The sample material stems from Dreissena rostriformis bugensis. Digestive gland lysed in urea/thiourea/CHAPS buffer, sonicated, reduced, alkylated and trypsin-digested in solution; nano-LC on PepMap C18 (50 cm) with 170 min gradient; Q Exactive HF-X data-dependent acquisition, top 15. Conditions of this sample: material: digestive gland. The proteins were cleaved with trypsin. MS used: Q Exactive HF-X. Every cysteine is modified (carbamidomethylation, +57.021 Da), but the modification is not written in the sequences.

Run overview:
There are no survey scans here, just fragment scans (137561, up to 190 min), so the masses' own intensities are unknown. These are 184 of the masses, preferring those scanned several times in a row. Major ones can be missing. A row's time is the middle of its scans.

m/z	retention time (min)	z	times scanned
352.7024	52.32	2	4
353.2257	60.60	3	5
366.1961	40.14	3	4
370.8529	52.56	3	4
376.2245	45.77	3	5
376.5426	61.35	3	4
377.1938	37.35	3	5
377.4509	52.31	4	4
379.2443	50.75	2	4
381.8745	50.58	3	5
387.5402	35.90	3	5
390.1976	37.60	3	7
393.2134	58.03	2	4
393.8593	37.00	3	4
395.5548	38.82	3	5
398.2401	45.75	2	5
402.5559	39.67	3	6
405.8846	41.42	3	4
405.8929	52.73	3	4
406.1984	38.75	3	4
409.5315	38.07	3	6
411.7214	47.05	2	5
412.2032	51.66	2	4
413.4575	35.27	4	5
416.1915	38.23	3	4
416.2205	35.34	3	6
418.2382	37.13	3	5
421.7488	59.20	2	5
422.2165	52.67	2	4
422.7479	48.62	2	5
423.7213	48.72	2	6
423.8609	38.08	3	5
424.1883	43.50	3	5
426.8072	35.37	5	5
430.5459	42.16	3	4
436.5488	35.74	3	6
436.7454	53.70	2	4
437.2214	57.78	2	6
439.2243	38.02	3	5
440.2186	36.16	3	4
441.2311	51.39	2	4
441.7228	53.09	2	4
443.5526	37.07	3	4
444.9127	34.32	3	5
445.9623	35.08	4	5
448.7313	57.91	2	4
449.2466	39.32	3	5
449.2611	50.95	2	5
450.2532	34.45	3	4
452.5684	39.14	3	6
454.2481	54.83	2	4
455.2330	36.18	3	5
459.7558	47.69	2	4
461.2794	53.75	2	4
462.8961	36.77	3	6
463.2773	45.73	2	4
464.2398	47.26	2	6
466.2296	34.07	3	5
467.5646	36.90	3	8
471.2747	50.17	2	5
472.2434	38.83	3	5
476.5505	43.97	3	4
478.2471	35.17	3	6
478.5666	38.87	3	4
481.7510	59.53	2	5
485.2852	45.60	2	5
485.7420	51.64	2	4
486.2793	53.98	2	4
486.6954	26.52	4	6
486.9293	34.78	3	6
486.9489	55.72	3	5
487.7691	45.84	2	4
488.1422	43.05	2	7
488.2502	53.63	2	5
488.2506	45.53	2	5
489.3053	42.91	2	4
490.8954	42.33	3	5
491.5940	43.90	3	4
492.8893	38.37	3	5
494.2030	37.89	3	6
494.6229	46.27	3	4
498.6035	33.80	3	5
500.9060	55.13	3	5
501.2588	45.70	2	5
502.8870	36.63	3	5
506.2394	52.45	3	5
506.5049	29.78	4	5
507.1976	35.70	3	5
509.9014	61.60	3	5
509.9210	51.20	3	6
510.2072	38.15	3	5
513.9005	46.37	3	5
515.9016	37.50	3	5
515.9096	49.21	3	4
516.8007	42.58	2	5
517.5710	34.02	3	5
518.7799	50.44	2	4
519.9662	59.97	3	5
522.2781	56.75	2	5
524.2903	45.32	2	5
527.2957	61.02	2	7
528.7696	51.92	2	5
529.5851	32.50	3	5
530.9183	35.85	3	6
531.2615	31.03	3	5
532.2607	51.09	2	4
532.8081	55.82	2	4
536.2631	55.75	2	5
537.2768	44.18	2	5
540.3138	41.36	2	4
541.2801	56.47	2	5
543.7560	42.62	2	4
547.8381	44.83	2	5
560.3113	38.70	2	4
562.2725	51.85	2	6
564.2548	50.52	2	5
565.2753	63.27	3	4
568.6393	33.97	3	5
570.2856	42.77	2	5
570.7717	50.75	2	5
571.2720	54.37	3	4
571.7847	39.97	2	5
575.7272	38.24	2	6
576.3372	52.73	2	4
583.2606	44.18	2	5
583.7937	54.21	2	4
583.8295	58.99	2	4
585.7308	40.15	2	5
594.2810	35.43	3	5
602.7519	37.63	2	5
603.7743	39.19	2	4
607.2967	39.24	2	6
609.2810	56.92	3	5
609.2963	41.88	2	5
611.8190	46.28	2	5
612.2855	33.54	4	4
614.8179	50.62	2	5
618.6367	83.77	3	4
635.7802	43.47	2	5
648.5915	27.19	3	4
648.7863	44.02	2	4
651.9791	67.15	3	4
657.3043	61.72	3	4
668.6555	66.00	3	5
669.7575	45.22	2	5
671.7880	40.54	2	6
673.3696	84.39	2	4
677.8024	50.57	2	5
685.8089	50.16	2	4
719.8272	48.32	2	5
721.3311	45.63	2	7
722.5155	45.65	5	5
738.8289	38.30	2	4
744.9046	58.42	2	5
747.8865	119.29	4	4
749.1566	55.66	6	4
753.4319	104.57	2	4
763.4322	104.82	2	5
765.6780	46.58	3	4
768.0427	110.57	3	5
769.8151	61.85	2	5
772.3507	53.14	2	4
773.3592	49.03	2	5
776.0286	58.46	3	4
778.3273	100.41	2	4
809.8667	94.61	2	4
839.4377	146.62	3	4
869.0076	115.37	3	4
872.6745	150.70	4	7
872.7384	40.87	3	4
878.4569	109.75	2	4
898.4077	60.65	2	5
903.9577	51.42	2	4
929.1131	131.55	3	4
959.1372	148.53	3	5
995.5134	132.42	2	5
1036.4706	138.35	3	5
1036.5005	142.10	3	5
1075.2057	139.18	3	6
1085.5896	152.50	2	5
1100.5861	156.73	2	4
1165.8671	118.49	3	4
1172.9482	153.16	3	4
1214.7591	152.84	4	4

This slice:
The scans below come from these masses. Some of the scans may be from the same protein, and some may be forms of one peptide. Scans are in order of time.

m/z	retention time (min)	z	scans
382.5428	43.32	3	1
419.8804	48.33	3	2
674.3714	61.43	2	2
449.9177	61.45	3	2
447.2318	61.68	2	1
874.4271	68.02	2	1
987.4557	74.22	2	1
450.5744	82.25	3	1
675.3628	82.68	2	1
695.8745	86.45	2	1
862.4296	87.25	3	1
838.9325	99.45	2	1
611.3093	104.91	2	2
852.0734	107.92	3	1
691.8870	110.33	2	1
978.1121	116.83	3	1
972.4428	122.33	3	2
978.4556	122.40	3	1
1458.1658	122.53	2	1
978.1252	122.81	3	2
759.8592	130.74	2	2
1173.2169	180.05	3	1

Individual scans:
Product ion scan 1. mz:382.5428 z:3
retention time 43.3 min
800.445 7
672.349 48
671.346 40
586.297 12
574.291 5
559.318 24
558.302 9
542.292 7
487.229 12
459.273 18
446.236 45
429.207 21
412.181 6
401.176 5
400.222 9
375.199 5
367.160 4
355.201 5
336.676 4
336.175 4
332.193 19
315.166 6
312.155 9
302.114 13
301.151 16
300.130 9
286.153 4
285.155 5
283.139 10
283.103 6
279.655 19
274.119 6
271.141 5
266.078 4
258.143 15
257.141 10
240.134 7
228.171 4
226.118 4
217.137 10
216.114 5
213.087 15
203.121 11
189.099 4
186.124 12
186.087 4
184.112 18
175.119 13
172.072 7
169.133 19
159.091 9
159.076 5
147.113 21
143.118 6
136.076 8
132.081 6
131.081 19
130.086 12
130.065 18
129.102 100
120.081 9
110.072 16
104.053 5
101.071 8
Identified fragments: y1 +K = 147.11, y3 +GQ = 332.19, y4 +N = 446.24, y5 +I = 559.32, b2 +GK = 186.12, b3 +D = 301.15, b4 +W = 487.23, b5 +V = 586.30, y1-H2O = 129.10, y1-NH3 = 130.09, y2-NH3 = 258.14, y3-NH3 = 315.17, y4-NH3 = 429.21, y5-NH3 = 542.29, b3-H2O = 283.14, a5 = 558.30, internal ING = 285.16, internal NGQ = 300.13, Imm-Q = 101.07, Imm-W = 159.09
ID: GKDWVINGQK isolated at M+1
Reliability: very strong, 99%
Protein: Medium-chain specific acyl-CoA dehydrogenase, mitochondrial (DPMN_179568, A0A9D4IKW3, Dreissena polymorpha)

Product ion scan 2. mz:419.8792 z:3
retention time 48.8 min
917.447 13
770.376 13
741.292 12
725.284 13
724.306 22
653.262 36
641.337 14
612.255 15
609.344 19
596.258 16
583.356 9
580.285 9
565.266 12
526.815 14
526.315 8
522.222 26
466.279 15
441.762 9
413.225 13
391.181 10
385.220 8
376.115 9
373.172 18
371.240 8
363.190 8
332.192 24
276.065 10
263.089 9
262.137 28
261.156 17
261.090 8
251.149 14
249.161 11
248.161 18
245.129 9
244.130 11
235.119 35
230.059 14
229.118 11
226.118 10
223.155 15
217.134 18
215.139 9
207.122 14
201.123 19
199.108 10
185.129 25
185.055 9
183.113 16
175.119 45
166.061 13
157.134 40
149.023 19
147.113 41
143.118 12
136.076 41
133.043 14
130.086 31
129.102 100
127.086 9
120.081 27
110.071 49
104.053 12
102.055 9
Identified fragments: no ion series assigned
ID: not identified

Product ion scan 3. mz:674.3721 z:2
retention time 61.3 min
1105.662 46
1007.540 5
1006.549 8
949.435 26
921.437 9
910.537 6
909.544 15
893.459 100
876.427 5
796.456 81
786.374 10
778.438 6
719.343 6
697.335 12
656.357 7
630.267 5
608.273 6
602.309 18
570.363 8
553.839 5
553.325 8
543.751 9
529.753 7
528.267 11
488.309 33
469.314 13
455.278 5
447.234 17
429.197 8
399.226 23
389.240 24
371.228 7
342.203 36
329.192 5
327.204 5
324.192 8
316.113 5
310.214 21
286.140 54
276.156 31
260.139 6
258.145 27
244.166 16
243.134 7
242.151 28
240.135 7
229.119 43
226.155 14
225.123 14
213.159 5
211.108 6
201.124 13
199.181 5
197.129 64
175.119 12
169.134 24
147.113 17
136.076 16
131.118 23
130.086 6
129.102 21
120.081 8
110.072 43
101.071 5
Identified fragments: y1 +R = 175.12, y6 = 697.34, y8 +PV = 893.46, y8(2+) = 447.23, y9 +I = 1006.55, b2 +EV = 229.12, b3 +I = 342.20, y8-NH3 = 876.43, b2-H2O = 211.11, b3-H2O = 324.19, a2 = 201.12, internal VAA = 242.15, internal IPV = 310.21, Imm-Q = 101.07, Imm-H = 110.07
ID: EVIIPVAAQHDR
Reliability: strong, 90%
Protein: Medium-chain specific acyl-CoA dehydrogenase, mitochondrial (DPMN_179568, A0A9D4IKW3, Dreissena polymorpha)

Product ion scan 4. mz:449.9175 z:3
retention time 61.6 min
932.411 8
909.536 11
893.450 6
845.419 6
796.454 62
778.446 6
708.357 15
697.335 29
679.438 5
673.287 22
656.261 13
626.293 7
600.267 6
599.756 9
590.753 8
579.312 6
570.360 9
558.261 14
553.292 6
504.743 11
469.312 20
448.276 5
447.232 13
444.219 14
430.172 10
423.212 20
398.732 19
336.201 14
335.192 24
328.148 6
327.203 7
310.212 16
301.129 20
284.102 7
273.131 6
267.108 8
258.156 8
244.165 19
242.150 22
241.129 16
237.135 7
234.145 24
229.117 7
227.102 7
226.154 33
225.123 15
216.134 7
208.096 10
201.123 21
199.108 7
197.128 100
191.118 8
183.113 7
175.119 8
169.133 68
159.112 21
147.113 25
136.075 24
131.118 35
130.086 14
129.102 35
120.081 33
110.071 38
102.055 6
Same neutral mass as scan 3, at another charge and at about the same time. Shared peaks include that scan's b2, y1, y6, y8 and y8(2+).
Identified fragments: y1 +R = 175.12, y5 = 626.29, y6 +A = 697.34, y8 +PV = 893.45, y8(2+) = 447.23, b2 +EV = 229.12, a1 = 102.06, a2 = 201.12, Imm-H = 110.07
ID: EVIIPVAAQHDR
Reliability: moderate, 70%
Competing matches: something else - very weak, 30%
Protein: Medium-chain specific acyl-CoA dehydrogenase, mitochondrial (DPMN_179568, A0A9D4IKW3, Dreissena polymorpha), if the peptide is right
Probable co-eluting peptide: TREGNDLYHEMITSK (4+, m/z 449.22): y1 = 147.11, y2 = 234.15, b2 = 258.16, y3 = 335.19, b4 = 444.22, y4 = 448.28, b5 = 558.26, y5 = 579.31, b6 = 673.29, y6 = 708.36, y7 = 845.42

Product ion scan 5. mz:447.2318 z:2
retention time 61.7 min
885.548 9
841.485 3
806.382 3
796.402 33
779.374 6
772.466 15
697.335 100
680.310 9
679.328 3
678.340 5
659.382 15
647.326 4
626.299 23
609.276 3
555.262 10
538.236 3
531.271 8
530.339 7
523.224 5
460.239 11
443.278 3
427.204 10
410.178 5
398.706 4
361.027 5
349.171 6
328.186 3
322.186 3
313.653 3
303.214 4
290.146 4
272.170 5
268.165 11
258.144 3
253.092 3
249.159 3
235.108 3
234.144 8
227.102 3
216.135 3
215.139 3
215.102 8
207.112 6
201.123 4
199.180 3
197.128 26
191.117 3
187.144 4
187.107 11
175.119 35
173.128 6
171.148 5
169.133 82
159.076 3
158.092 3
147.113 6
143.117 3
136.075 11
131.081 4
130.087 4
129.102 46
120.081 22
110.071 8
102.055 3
Identified fragments: y1 +R = 175.12, y2 +D = 290.15, y3 +H = 427.20, y4 +Q = 555.26, y5 +A = 626.30, y5(2+) = 313.65, y6 +A = 697.34, y6(2+) = 349.17, y7 +V = 796.40, y7(2+) = 398.71, b2 +PV = 197.13, b3 +A = 268.17, y1-NH3 = 158.09, y3-NH3 = 410.18, y4-NH3 = 538.24, y5-NH3 = 609.28, y6-H2O = 679.33, y6-NH3 = 680.31, y7-NH3 = 779.37, a2 = 169.13, internal HD = 253.09, Imm-H = 110.07
ID: PVAAQHDR
Reliability: very strong, 99%
Protein: Medium-chain specific acyl-CoA dehydrogenase, mitochondrial (DPMN_179568, A0A9D4IKW3, Dreissena polymorpha)

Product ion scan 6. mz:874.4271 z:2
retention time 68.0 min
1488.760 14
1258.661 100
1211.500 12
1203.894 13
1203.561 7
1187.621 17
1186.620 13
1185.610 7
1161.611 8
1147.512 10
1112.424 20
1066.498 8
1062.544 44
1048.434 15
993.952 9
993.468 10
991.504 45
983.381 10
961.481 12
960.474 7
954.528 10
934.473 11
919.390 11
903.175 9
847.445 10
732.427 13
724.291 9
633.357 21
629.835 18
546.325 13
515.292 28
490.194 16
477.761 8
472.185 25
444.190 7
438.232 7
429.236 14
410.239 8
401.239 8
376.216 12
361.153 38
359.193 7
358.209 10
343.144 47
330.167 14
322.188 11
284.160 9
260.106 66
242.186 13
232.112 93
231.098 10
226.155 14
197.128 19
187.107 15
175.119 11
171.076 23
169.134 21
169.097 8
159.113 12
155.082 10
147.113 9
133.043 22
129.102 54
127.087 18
Identified fragments: y1 +K = 147.11, y3 +QT = 376.22, y5 +GI = 546.33, y6 +S = 633.36, y7 +V = 732.43, y8 +D = 847.45, y9 +S = 934.47, y10 +G = 991.50, y11 +A = 1062.54, y12 +V = 1161.61, y13 +P = 1258.66, y13(2+) = 629.84, y15 +TE = 1488.76, b2 +CV = 260.11, b3 +T = 361.15, b4 +E = 490.19, y1-H2O = 129.10, y3-H2O = 358.21, y3-NH3 = 359.19, b3-H2O = 343.14, b4-H2O = 472.19, a1 = 133.04, a2 = 232.11, internal VS-CO = 159.11, internal VS-H2O = 169.10, internal PV-CO = 169.13, internal VS = 187.11, internal PV = 197.13, internal TE = 231.10, internal VTE = 330.17
ID: CVTEPVAGSDVSGIQTK
Reliability: very strong, 99%
Protein: Medium-chain specific acyl-CoA dehydrogenase, mitochondrial (DPMN_179568, A0A9D4IKW3, Dreissena polymorpha)

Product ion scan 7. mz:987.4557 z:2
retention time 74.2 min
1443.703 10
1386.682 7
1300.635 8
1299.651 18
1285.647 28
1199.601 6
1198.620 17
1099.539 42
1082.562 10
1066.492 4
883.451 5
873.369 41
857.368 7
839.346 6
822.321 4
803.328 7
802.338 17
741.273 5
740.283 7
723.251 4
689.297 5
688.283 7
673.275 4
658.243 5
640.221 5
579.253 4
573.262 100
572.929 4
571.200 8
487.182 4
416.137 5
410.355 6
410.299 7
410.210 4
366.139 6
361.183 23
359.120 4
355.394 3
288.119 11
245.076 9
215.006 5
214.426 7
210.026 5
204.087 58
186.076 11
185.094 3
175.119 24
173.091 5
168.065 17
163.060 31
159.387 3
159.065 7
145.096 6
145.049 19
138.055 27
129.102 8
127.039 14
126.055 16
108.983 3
Identified fragments: y1 +R = 175.12, y3 +AD = 361.18, y5 +PD = 573.26, y6 +D = 688.28, y7 +N = 802.34, y8 +A = 873.37, y10 +IL = 1099.54, y11 +V = 1198.62, y12 +T = 1299.65, y13 +S = 1386.68, y14 +G = 1443.70, b2 +TA = 173.09, b3 +D = 288.12, b6-NH3 = 571.20, b9-H2O = 857.37, a2 = 145.10, internal DE = 245.08, internal DEN = 359.12
ID: TADENGSTVILANDPDADR
Reliability: very strong, 99%
Protein: Phosphoglucomutase (DPMN_117174, A0A9D4KQ52, Dreissena polymorpha)

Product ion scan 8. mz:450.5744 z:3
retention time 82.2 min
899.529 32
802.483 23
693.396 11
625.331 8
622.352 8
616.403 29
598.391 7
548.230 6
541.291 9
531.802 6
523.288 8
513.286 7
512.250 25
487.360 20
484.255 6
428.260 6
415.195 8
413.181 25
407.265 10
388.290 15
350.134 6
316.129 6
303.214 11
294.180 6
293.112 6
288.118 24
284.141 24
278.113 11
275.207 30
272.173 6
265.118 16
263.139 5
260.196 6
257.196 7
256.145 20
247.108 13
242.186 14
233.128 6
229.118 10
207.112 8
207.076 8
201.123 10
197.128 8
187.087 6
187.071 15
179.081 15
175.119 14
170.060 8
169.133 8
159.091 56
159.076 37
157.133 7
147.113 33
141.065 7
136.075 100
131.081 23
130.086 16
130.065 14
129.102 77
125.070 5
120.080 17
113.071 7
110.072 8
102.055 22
Identified fragments: y1 +K = 147.11, y2 +K = 275.21, y3 +I = 388.29, y4 +V = 487.36, y5 +E = 616.40, y6 +W = 802.48, y7 +P = 899.53, y8(2+) +Y = 531.80, b2 +TG = 159.08, b3 +E = 288.12, b5 +YP = 548.23, y1-H2O = 129.10, y1-NH3 = 130.09, y2-H2O = 257.20, y5-H2O = 598.39, y8-NH3(2+) = 523.29, b2-H2O = 141.07, a2 = 131.08, internal GE = 187.07, internal EV-CO = 201.12, internal EV = 229.12, internal IK = 242.19, internal PW-CO = 256.15, internal EY-CO = 265.12, internal PW = 284.14, internal EY = 293.11, internal WE = 316.13, internal GEY = 350.13, internal PWE = 413.18, internal WEV = 415.20, internal PWEV = 512.25, internal PWEVI = 625.33, Imm-E = 102.06, Imm-Y = 136.08, Imm-W = 159.09
ID: TGEYPWEVIKK
Reliability: very strong, 99%
Protein: Medium-chain specific acyl-CoA dehydrogenase, mitochondrial (DPMN_179568, A0A9D4IKW3, Dreissena polymorpha)

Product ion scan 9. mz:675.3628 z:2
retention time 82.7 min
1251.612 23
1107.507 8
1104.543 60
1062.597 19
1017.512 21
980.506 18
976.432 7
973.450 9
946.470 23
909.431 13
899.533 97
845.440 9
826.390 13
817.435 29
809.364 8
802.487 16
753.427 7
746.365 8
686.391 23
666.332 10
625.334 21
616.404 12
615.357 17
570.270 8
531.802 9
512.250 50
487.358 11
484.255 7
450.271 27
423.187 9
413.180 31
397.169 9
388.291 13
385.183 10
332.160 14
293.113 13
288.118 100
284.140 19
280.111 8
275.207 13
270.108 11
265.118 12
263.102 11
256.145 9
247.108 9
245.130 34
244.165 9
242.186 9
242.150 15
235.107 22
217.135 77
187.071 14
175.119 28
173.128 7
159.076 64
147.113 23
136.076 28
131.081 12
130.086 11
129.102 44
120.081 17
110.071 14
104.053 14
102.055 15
The same neutral mass as scan 8, at another charge and at about the same time. Recurring here: scan 8's y1, y2, y3, y4, y5, y6, y7 and y8(2+).
Identified fragments: y1 +K = 147.11, y2 +K = 275.21, y3 +I = 388.29, y4 +V = 487.36, y5 +E = 616.40, y6 +W = 802.49, y7 +P = 899.53, y7(2+) = 450.27, y8 +Y = 1062.60, y8(2+) = 531.80, b2 +TG = 159.08, b3 +E = 288.12, y1-H2O = 129.10, y1-NH3 = 130.09, b3-H2O = 270.11, a2 = 131.08, internal PWE = 413.18, internal PWEV = 512.25, internal PWEVI = 625.33, internal PWEVIK = 753.43, Imm-E = 102.06, Imm-Y = 136.08
ID: TGEYPWEVIKK
Reliability: strong, 90%
Protein: Medium-chain specific acyl-CoA dehydrogenase, mitochondrial (DPMN_179568, A0A9D4IKW3, Dreissena polymorpha)

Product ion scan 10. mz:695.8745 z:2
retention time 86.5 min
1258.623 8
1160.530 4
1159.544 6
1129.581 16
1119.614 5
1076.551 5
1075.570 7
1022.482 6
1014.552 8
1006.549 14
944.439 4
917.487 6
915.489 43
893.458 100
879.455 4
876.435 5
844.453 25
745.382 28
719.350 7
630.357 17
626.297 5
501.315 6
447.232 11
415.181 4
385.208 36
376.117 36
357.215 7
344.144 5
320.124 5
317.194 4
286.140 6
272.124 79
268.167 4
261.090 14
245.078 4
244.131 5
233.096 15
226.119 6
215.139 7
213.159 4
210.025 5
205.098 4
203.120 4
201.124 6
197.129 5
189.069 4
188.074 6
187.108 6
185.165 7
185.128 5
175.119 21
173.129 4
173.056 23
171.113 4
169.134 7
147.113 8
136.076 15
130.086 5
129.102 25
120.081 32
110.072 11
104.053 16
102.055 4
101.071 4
Relative to scan 3, the neutral mass is about 43.00 Da heavier. The peaks in common include that scan's y1, y8, y8(2+) and y9. Moved by the same mass: that scan's b2 to 272.12, b3 to 385.21.
Identified fragments: y1 +R = 175.12, y5 = 626.30, y8 +PVA = 893.46, y8(2+) = 447.23, y9 +I = 1006.55, b1 +(carb)-E = 173.06, b2 +V = 272.12, b3 +I = 385.21, y8-NH3 = 876.44, a2 = 244.13, a3 = 357.22, internal PVA = 268.17, Imm-Q = 101.07, Imm-E = 102.06, Imm-H = 110.07
ID: (carb)-EVIIPVAAQHDR
Reliability: strong, 90%
Protein: Medium-chain specific acyl-CoA dehydrogenase, mitochondrial (DPMN_179568, A0A9D4IKW3, Dreissena polymorpha)

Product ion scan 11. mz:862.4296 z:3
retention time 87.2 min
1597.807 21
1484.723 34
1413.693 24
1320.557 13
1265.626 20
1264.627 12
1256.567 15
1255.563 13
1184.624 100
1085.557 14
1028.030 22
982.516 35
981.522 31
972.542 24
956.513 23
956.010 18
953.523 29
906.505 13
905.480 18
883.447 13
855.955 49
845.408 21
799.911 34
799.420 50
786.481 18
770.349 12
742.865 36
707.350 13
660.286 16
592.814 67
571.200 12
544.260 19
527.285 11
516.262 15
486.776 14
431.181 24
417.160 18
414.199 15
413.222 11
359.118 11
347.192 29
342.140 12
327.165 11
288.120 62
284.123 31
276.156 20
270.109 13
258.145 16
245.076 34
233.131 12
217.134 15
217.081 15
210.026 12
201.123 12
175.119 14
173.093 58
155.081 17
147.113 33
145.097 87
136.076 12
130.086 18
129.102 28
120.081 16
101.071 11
Relative to scan 7, this peptide measures about 611.37 Da heavier. Shared peaks include scan 7's b2 and b3. Moved by the same mass: scan 7's y1 to 786.48 (y7 here), y3 to 972.54 (y9 here), y5 to 1184.62 (y11 here), y7 to 1413.69 (y13 here), y8 to 1484.72 (y14 here).
Identified fragments: y1 +K = 147.11, y2 +E = 276.16, y3 +A = 347.19, y7 = 786.48, y9 +AD = 972.54, y9(2+) = 486.78, y11 +PD = 1184.62, y11(2+) = 592.81, y13 +ND = 1413.69, y13(2+) = 707.35, y14 +A = 1484.72, y14(2+) = 742.87, y15 +L = 1597.81, y15(2+) = 799.42, y16(2+) +I = 855.96, y17(2+) +V = 905.48, y18(2+) +T = 956.01, y20(2+) +GS = 1028.03, b2 +TA = 173.09, b3 +D = 288.12, b4 +E = 417.16, y1-H2O = 129.10, y1-NH3 = 130.09, y2-H2O = 258.15, b2-H2O = 155.08, b3-H2O = 270.11, b6-NH3 = 571.20, a2 = 145.10, internal TV = 201.12, internal DE-CO = 217.08, internal DE = 245.08, internal PDA = 284.12, internal DEN = 359.12, internal LAND = 414.20, y18(2+) 13C = 956.51
ID: TADENGSTVILANDPDADRLAVAEK
Reliability: very strong, 99%
Protein: Phosphoglucomutase (DPMN_117174, A0A9D4KQ52, Dreissena polymorpha)

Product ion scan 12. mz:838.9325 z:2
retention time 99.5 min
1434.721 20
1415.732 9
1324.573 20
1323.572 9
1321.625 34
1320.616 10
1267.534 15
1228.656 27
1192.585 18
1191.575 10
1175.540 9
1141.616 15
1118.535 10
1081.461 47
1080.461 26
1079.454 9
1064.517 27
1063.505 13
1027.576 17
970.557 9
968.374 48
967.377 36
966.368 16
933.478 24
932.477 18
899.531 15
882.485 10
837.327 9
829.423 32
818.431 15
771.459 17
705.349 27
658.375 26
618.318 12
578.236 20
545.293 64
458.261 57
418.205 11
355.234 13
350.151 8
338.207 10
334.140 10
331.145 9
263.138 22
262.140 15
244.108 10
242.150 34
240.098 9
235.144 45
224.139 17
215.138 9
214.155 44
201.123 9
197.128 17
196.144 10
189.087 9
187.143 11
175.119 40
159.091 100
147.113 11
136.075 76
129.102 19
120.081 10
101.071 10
Identified fragments: y1 +K = 147.11, y2 +D = 262.14, y4 +PV = 458.26, y5 +S = 545.29, y6 +I = 658.38, y7 +I = 771.46, y8 +Q = 899.53, y9 +A = 970.56, y10 +G = 1027.58, y11 +N = 1141.62, y12 +S = 1228.66, b2 +VY = 263.14, b13 = 1415.73, y1-H2O = 129.10, y8-NH3 = 882.49, a2 = 235.14, Imm-Q = 101.07, Imm-Y = 136.08, Imm-W = 159.09
ID: VYWSNGAQIISPVDK
Reliability: very strong, 99%
Protein: Phosphoglucomutase (DPMN_117174, A0A9D4KQ52, Dreissena polymorpha)
Probable co-eluting peptide: QLIEQMNLSSIQDR (2+, m/z 837.92): y1 = 175.12, b2 = 242.15, b3 = 355.23, y3 = 418.21, y5 = 618.32, y6 = 705.35, y7 = 818.43, y8 = 932.48, y10 = 1191.58, y11 = 1320.62

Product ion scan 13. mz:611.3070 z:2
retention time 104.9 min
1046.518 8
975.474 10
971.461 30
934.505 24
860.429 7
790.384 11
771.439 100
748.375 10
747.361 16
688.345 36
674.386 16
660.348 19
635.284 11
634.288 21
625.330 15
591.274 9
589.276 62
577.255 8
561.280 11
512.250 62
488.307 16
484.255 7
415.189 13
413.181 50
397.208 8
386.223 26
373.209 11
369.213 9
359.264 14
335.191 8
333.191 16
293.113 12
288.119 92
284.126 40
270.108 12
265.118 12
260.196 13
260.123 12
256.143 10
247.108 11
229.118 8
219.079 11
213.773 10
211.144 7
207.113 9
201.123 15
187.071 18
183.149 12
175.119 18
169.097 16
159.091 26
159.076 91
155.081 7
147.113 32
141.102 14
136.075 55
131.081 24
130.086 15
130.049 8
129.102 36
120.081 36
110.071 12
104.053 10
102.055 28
Compared with scan 8, the neutral mass is about 128.10 Da lighter. The peaks in common include scan 8's b2, b3 and y1. Moved by the same mass: that scan's y3 to 260.20 (y2 here), y4 to 359.26 (y3 here), y5 to 488.31 (y4 here), y6 to 674.39 (y5 here), y7 to 771.44 (y6 here).
Identified fragments: y1 +K = 147.11, y2 +I = 260.20, y3 +V = 359.26, y4 +E = 488.31, y5 +W = 674.39, y6 +P = 771.44, y6(2+) = 386.22, y7 +Y = 934.51, b2 +TG = 159.08, b3 +E = 288.12, y1-H2O = 129.10, y1-NH3 = 130.09, y8-NH3 = 1046.52, b3-H2O = 270.11, a2 = 131.08, a3 = 260.12, internal GE = 187.07, internal EV-CO = 201.12, internal EV = 229.12, internal EY-CO = 265.12, internal EY = 293.11, internal PWE = 413.18, internal PWEV = 512.25, internal PWEVI = 625.33, Imm-E = 102.06, Imm-Y = 136.08, Imm-W = 159.09
ID: TGEYPWEVIK
Reliability: strong, 90%
Protein: Medium-chain specific acyl-CoA dehydrogenase, mitochondrial (DPMN_179568, A0A9D4IKW3, Dreissena polymorpha)

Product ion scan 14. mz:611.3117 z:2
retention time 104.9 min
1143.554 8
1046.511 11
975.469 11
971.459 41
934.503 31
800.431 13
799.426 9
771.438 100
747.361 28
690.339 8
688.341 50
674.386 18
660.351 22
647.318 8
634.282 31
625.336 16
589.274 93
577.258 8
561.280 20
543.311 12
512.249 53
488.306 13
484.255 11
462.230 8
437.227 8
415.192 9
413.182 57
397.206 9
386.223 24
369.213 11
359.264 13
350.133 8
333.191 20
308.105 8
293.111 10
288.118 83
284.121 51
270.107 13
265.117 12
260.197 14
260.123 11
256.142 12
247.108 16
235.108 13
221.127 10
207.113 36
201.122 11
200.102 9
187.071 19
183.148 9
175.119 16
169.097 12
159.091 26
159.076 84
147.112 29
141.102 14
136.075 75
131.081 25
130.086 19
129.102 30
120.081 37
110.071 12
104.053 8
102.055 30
The same precursor as scan 13 and at about the same time. Recurring here: that scan's y1, y2, y3, y4, y5, y6, y6(2+) and y7.
Identified fragments: y1 +K = 147.11, y2 +I = 260.20, y3 +V = 359.26, y4 +E = 488.31, y5 +W = 674.39, y6 +P = 771.44, y6(2+) = 386.22, y7 +Y = 934.50, b2 +TG = 159.08, b3 +E = 288.12, y1-H2O = 129.10, y1-NH3 = 130.09, y8-NH3 = 1046.51, b3-H2O = 270.11, a2 = 131.08, a3 = 260.12, internal GEY = 350.13, internal PWE = 413.18, internal PWEV = 512.25, internal PWEVI = 625.34, Imm-E = 102.06, Imm-Y = 136.08, Imm-W = 159.09
ID: TGEYPWEVIK
Reliability: very strong, 99%
Protein: Medium-chain specific acyl-CoA dehydrogenase, mitochondrial (DPMN_179568, A0A9D4IKW3, Dreissena polymorpha)

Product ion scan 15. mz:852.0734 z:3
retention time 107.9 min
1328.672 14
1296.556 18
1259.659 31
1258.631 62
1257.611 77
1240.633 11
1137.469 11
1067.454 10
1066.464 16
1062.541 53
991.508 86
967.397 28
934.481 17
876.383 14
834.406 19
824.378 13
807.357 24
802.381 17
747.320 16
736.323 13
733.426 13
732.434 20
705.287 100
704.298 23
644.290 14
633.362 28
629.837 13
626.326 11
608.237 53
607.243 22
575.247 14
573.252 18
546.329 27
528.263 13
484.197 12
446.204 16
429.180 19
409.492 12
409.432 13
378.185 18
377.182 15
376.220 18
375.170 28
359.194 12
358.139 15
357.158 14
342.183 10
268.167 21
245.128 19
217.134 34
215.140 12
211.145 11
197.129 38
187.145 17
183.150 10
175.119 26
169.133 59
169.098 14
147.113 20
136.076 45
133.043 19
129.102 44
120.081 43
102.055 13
Compared with scan 6, this peptide measures about 806.36 Da heavier. The peaks in common include scan 6's y3, y5, y6, y7, y9, y10, y11 and y13(2+). Moved by the same mass: scan 6's b2 to 1066.46 (b9 here), b4 to 1296.56 (b11 here).
Identified fragments: y1 +K = 147.11, y3 +QT = 376.22, y5 +GI = 546.33, y6 +S = 633.36, y7 +V = 732.43, y9 +SD = 934.48, y10 +G = 991.51, y11 +A = 1062.54, y13(2+) +PV = 629.84, b2 +AP = 169.10, b5 +LMC = 573.25, b6 +A = 644.29, b7 +Y = 807.36, b8 +C = 967.40, b9 +V = 1066.46, b11 +TE = 1296.56, y1-H2O = 129.10, y3-NH3 = 359.19, y13-H2O = 1240.63, internal PVA = 268.17, internal PLMCAY = 736.32, Imm-E = 102.06, Imm-C(cam) = 133.04, Imm-Y = 136.08
ID: APLMCAYCVTEPVAGSDVSGIQTK
Reliability: very strong, 99%
Protein: Medium-chain specific acyl-CoA dehydrogenase, mitochondrial (DPMN_179568, A0A9D4IKW3, Dreissena polymorpha)

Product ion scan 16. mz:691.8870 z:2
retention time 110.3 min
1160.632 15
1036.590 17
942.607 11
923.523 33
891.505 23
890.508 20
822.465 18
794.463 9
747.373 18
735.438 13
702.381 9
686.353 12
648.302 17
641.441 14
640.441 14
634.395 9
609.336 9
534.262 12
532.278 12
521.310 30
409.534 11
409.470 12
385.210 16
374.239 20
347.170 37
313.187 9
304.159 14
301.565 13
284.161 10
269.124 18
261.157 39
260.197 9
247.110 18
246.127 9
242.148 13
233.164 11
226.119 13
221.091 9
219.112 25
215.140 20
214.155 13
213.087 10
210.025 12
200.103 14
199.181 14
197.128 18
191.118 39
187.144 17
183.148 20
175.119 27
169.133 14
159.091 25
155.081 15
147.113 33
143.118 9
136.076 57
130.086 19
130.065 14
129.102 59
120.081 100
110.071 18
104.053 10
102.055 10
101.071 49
Identified fragments: y1 +K = 147.11, y2 +N = 261.16, y3 +L = 374.24, y4 +F = 521.31, y5 +I = 634.40, y6 +T = 735.44, y7 +S = 822.47, y8 +T = 923.52, y9 +L = 1036.59, b2 +FA = 219.11, b3 +Q = 347.17, y1-H2O = 129.10, y1-NH3 = 130.09, y11-H2O(2+) = 609.34, a2 = 191.12, internal AQL = 313.19, Imm-Q = 101.07, Imm-F = 120.08
ID: FAQLTSTIFLNK
Reliability: very strong, 99%
Protein: Phosphoglucomutase (DPMN_117174, A0A9D4KQ52, Dreissena polymorpha)

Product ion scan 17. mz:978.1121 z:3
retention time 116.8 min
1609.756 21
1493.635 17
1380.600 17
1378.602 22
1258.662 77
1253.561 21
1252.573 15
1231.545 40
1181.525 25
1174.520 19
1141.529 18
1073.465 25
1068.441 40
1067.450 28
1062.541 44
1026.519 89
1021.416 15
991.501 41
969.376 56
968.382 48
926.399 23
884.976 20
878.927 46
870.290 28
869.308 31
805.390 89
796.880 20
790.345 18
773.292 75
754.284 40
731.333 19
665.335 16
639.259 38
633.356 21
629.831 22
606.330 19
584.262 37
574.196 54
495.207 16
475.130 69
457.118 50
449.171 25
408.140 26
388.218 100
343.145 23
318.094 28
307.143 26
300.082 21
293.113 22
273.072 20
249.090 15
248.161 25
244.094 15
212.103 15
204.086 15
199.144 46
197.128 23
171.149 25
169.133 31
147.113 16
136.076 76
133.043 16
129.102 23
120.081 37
Identified fragments: y1 +K = 147.11, y2 +T = 248.16, y6 = 633.36, y10 = 991.50, y11 +A = 1062.54, y13 +PV = 1258.66, y13(2+) = 629.83, b2 +M(ox)T = 249.09, b4 +EA = 449.17, b7 +PLM = 790.35, b9 +CA = 1021.42, y1-H2O = 129.10, Imm-C(cam) = 133.04, Imm-Y = 136.08
ID: M(ox)TEAPLMCAYCVTEPVAGSDVSGIQTK isolated at M+1
Reliability: strong, 85%
Competing matches: something else - very weak, 15%
Protein: Medium-chain specific acyl-CoA dehydrogenase, mitochondrial (DPMN_179568, A0A9D4IKW3, Dreissena polymorpha)

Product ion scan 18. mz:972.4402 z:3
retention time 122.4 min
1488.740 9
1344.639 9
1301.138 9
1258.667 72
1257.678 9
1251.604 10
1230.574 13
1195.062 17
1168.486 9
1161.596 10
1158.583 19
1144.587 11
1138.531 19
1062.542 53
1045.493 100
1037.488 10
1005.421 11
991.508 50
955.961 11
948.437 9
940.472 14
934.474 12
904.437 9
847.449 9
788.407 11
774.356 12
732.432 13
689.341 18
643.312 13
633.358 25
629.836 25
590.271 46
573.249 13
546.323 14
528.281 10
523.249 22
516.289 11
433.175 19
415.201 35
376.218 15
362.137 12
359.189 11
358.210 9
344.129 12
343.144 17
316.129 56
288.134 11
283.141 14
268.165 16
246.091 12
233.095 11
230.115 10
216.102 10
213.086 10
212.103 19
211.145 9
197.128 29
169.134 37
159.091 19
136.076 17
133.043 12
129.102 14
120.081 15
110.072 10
Compared with scan 15, this peptide measures about 361.10 Da heavier. Recurring here: that scan's y3, y5, y6, y7, y9, y10, y11 and y13(2+).
Identified fragments: y3 +QTK = 376.22, y5 +GI = 546.32, y6 +S = 633.36, y7 +V = 732.43, y8 +D = 847.45, y9 +S = 934.47, y10 +G = 991.51, y11 +A = 1062.54, y12 +V = 1161.60, y13 +P = 1258.67, y13(2+) = 629.84, y15 +TE = 1488.74, y18(2+) +YCV = 955.96, b2 +MT = 233.10, b3 +E = 362.14, b4 +A = 433.18, b6 +PL = 643.31, b7 +M = 774.36, b9 +CA = 1005.42, b10 +Y = 1168.49, y1-H2O = 129.10, y3-H2O = 358.21, y3-NH3 = 359.19, y12-NH3 = 1144.59, b3-H2O = 344.13, internal PVA = 268.17, internal PLMCA = 573.25, Imm-C(cam) = 133.04, Imm-Y = 136.08
ID: MTEAPLMCAYCVTEPVAGSDVSGIQTK
Reliability: strong, 90%
Protein: Medium-chain specific acyl-CoA dehydrogenase, mitochondrial (DPMN_179568, A0A9D4IKW3, Dreissena polymorpha)
Probable co-eluting peptide: WEVLISDYHDLSGDKLPCVVPSACR (3+, m/z 972.81): b2 = 316.13, b3 = 415.20, b4 = 528.28, y5 = 590.27, y6 = 689.34, y7 = 788.41, y8 = 948.44, y9 = 1045.49, y10 = 1158.58

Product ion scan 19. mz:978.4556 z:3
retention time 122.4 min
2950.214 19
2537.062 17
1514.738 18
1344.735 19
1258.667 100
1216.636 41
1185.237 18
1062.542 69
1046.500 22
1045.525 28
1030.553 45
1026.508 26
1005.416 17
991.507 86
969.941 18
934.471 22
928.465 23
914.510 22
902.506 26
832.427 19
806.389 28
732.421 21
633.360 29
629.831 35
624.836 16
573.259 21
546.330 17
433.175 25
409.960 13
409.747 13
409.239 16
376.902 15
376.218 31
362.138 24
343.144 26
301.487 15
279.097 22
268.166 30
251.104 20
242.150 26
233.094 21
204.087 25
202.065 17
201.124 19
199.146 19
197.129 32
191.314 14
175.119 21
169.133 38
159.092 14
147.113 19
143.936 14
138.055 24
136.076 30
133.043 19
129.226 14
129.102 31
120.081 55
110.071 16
Identified fragments: y1 +K = 147.11, y3 +QT = 376.22, y5 +GI = 546.33, y6 +S = 633.36, y7 +V = 732.42, y9 +SD = 934.47, y10 +G = 991.51, y11 +A = 1062.54, y13 +PV = 1258.67, y13(2+) = 629.83, b2 +MT = 233.09, b3 +E = 362.14, b4 +A = 433.18, y1-H2O = 129.10, y11-NH3 = 1045.53, internal PVA = 268.17, Imm-C(cam) = 133.04, Imm-Y = 136.08
ID: MTEAPLM(ox)CAYCVTEPVAGSDVSGIQTK isolated at M+2
Reliability: moderate, 80%
Competing matches: MTEAP(ox)LMCAYCVTEPVAGSDVSGIQTK isolated at M+2 - very weak, 10%
The site of the modification is ambiguous.
Protein: Medium-chain specific acyl-CoA dehydrogenase, mitochondrial (DPMN_179568, A0A9D4IKW3, Dreissena polymorpha)

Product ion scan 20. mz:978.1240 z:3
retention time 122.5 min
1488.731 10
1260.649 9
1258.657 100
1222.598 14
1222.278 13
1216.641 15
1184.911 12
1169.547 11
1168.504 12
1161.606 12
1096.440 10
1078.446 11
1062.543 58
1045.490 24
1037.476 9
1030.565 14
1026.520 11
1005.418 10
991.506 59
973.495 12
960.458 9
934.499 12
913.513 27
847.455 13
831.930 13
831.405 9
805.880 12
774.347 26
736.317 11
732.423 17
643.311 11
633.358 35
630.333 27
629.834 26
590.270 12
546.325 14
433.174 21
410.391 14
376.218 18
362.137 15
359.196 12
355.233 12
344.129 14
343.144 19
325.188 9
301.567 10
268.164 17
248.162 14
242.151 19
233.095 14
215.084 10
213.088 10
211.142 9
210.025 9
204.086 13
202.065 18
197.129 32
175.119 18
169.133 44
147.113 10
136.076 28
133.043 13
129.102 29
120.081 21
Identified fragments: y1 +K = 147.11, y2 +T = 248.16, y3 +Q = 376.22, y5 +GI = 546.33, y6 +S = 633.36, y7 +V = 732.42, y8 +D = 847.46, y10 +GS = 991.51, y11 +A = 1062.54, y12 +V = 1161.61, y13 +P = 1258.66, y13(2+) = 629.83, b2 +MT = 233.10, b3 +E = 362.14, b4 +A = 433.17, b6 +PL = 643.31, y1-H2O = 129.10, y3-NH3 = 359.20, y10-H2O = 973.50, b2-H2O = 215.08, b3-H2O = 344.13, internal PV-CO = 169.13, internal PV = 197.13, internal PL = 211.14, internal IQ = 242.15, internal PVA = 268.16, internal PVAG = 325.19, Imm-C(cam) = 133.04, Imm-Y = 136.08, y13(2+) 13C = 630.33
ID: MTEAPLM(ox)CAYCVTEPVAGSDVSGIQTK isolated at M+1
Reliability: strong, 90%
Protein: Medium-chain specific acyl-CoA dehydrogenase, mitochondrial (DPMN_179568, A0A9D4IKW3, Dreissena polymorpha)

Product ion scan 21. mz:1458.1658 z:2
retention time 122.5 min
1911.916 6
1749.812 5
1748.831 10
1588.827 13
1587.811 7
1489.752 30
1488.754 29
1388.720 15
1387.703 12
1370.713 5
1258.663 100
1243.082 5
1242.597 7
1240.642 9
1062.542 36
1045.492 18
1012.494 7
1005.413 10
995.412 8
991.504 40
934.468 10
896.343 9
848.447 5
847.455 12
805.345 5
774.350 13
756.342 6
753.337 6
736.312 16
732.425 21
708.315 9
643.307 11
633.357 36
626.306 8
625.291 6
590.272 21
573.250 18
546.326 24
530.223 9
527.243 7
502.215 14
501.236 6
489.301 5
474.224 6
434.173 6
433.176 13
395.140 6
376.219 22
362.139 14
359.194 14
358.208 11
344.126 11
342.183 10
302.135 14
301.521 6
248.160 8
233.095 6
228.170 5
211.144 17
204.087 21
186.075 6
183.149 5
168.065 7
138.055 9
The same neutral mass as scan 18, in a different charge state and at about the same time. Shared peaks include that scan's y5, y6, y7, y8, y10, y11, y13 and y15.
Identified fragments: y2 +TK = 248.16, y3 +Q = 376.22, y4 +I = 489.30, y5 +G = 546.33, y6 +S = 633.36, y7 +V = 732.43, y8 +D = 847.46, y10 +GS = 991.50, y11 +A = 1062.54, y13 +PV = 1258.66, y14 +E = 1387.70, y15 +T = 1488.75, y16 +V = 1587.81, b2 +MT = 233.10, b3 +E = 362.14, b4 +A = 433.18, b5 +P = 530.22, b6 +L = 643.31, b7 +M = 774.35, b9 +CA = 1005.41, y3-H2O = 358.21, y3-NH3 = 359.19, y13-H2O = 1240.64, b3-H2O = 344.13, b7-H2O = 756.34, internal PL-CO = 183.15, internal PL = 211.14, internal TEA = 302.14, internal PLM = 342.18, internal CAY = 395.14, internal PLMC = 502.22, internal PVAGSD = 527.24, internal PLMCA = 573.25, internal PLMCAY = 736.31, y15 13C = 1489.75, y16 13C = 1588.83
ID: MTEAPLMCAYCVTEPVAGSDVSGIQTK
Reliability: very strong, 99%
Protein: Medium-chain specific acyl-CoA dehydrogenase, mitochondrial (DPMN_179568, A0A9D4IKW3, Dreissena polymorpha)

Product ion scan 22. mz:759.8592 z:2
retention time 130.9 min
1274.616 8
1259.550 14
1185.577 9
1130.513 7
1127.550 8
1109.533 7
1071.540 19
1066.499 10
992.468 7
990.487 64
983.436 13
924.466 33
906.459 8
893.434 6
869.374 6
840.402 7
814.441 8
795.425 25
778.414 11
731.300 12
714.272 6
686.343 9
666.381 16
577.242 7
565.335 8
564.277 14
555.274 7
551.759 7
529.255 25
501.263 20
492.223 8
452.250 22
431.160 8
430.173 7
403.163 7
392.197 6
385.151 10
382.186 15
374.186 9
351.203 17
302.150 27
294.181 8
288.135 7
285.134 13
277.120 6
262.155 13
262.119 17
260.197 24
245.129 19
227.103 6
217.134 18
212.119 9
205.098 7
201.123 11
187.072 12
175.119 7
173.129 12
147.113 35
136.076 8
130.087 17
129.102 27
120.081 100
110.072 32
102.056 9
Identified fragments: y1 +K = 147.11, y2 +F = 294.18, y3 +G = 351.20, y4 +T = 452.25, y5 +L = 565.34, y6 +T = 666.38, y7 +E = 795.43, y8 +E = 924.47, y9 +F = 1071.54, y10 +N = 1185.58, b2 +EG = 187.07, y1-H2O = 129.10, y1-NH3 = 130.09, y8-H2O = 906.46, b4-H2O = 430.17, b4-NH3 = 431.16, b5-H2O = 577.24, a1 = 102.06, Imm-F = 120.08
ID: EGFNFEETLTGFK
Reliability: very strong, 99%
Protein: Phosphoglucomutase (DPMN_117174, A0A9D4KQ52, Dreissena polymorpha)

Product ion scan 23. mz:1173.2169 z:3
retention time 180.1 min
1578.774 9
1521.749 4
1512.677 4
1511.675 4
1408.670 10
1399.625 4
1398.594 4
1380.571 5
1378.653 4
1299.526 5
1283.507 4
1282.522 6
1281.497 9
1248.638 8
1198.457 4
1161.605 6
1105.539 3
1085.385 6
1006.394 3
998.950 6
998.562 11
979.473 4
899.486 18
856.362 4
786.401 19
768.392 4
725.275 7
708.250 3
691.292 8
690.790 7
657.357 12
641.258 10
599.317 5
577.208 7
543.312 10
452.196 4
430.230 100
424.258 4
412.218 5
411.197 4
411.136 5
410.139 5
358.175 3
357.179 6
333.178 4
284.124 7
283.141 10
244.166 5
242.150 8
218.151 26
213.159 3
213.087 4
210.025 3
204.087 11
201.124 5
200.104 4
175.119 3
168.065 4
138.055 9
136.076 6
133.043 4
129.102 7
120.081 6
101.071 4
Identified fragments: y2 +AK = 218.15, y3 +D = 333.18, y4 +P = 430.23, y5 +I = 543.31, y6 +N = 657.36, y7 +E = 786.40, y8 +I = 899.49, y9 +V = 998.56, y10 +Y = 1161.61, y11 +S = 1248.64, y12 +C = 1408.67, y13 +L = 1521.75, y14 +G = 1578.77, b7 = 725.28, b10 +MND = 1085.39, b11 +L = 1198.46, b12 +T = 1299.53, b13 +V = 1398.59, b14 +I = 1511.68, y1-H2O = 129.10, y2-NH3 = 201.12, y4-H2O = 412.22, y7-H2O = 768.39, b6-NH3 = 577.21, b7-NH3 = 708.25, b12-H2O = 1281.50, b13-H2O = 1380.57, internal QA = 200.10, internal PD = 213.09, internal VI = 213.16, internal IQ = 242.15, internal PDA = 284.12, internal IEN = 357.18, internal ATQG = 358.18, internal CSY = 411.14, Imm-Q = 101.07, Imm-C(cam) = 133.04, Imm-Y = 136.08, b14 13C = 1512.68
ID: MGAGYNMMNDLTVIQATQGLCSYVIENIPDAK
Reliability: very strong, 99%
Protein: Phosphoglucomutase (DPMN_117174, A0A9D4KQ52, Dreissena polymorpha)

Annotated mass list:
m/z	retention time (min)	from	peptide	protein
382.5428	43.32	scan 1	GKDWVINGQK isolated at M+1	Medium-chain specific acyl-CoA dehydrogenase, mitochondrial (A0A9D4IKW3)
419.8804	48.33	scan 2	unassigned	-
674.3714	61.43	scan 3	EVIIPVAAQHDR	Medium-chain specific acyl-CoA dehydrogenase, mitochondrial (A0A9D4IKW3)
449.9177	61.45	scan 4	EVIIPVAAQHDR (uncertain)	Medium-chain specific acyl-CoA dehydrogenase, mitochondrial (A0A9D4IKW3), if the peptide is right
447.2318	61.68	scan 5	PVAAQHDR	Medium-chain specific acyl-CoA dehydrogenase, mitochondrial (A0A9D4IKW3)
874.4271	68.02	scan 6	CVTEPVAGSDVSGIQTK	Medium-chain specific acyl-CoA dehydrogenase, mitochondrial (A0A9D4IKW3)
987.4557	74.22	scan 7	TADENGSTVILANDPDADR	Phosphoglucomutase (A0A9D4KQ52)
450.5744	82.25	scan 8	TGEYPWEVIKK	Medium-chain specific acyl-CoA dehydrogenase, mitochondrial (A0A9D4IKW3)
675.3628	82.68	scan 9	TGEYPWEVIKK	Medium-chain specific acyl-CoA dehydrogenase, mitochondrial (A0A9D4IKW3)
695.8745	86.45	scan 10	(carb)-EVIIPVAAQHDR	Medium-chain specific acyl-CoA dehydrogenase, mitochondrial (A0A9D4IKW3)
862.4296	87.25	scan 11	TADENGSTVILANDPDADRLAVAEK	Phosphoglucomutase (A0A9D4KQ52)
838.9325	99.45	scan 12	VYWSNGAQIISPVDK	Phosphoglucomutase (A0A9D4KQ52)
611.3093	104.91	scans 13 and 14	TGEYPWEVIK	Medium-chain specific acyl-CoA dehydrogenase, mitochondrial (A0A9D4IKW3)
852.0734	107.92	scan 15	APLMCAYCVTEPVAGSDVSGIQTK	Medium-chain specific acyl-CoA dehydrogenase, mitochondrial (A0A9D4IKW3)
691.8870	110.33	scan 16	FAQLTSTIFLNK	Phosphoglucomutase (A0A9D4KQ52)
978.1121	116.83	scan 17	M(ox)TEAPLMCAYCVTEPVAGSDVSGIQTK isolated at M+1	Medium-chain specific acyl-CoA dehydrogenase, mitochondrial (A0A9D4IKW3)
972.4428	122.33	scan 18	MTEAPLMCAYCVTEPVAGSDVSGIQTK	Medium-chain specific acyl-CoA dehydrogenase, mitochondrial (A0A9D4IKW3)
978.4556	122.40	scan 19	MTEAPLM(ox)CAYCVTEPVAGSDVSGIQTK isolated at M+2 (site uncertain)	Medium-chain specific acyl-CoA dehydrogenase, mitochondrial (A0A9D4IKW3)
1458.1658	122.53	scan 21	MTEAPLMCAYCVTEPVAGSDVSGIQTK	Medium-chain specific acyl-CoA dehydrogenase, mitochondrial (A0A9D4IKW3)
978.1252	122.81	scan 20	MTEAPLM(ox)CAYCVTEPVAGSDVSGIQTK isolated at M+1	Medium-chain specific acyl-CoA dehydrogenase, mitochondrial (A0A9D4IKW3)
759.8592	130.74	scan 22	EGFNFEETLTGFK	Phosphoglucomutase (A0A9D4KQ52)
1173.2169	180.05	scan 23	MGAGYNMMNDLTVIQATQGLCSYVIENIPDAK	Phosphoglucomutase (A0A9D4KQ52)

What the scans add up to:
- Scans 1, 3, 5, 6, 8, 9, 10, 13, 14, 15, 17, 18, 19, 20 and 21: 8 peptides of Medium-chain specific acyl-CoA dehydrogenase, mitochondrial (DPMN_179568, A0A9D4IKW3, Dreissena polymorpha). These scans cover residues 60-82, 151-177 and 182-191 of its 423 residues. Scan 4 may belong here too.
- Scans 7, 11, 12, 16, 22 and 23: 6 peptides of Phosphoglucomutase (DPMN_117174, A0A9D4KQ52, Dreissena polymorpha). These scans cover residues 57-88, 105-116, 161-175, 370-394 and 450-462 of its 672 residues.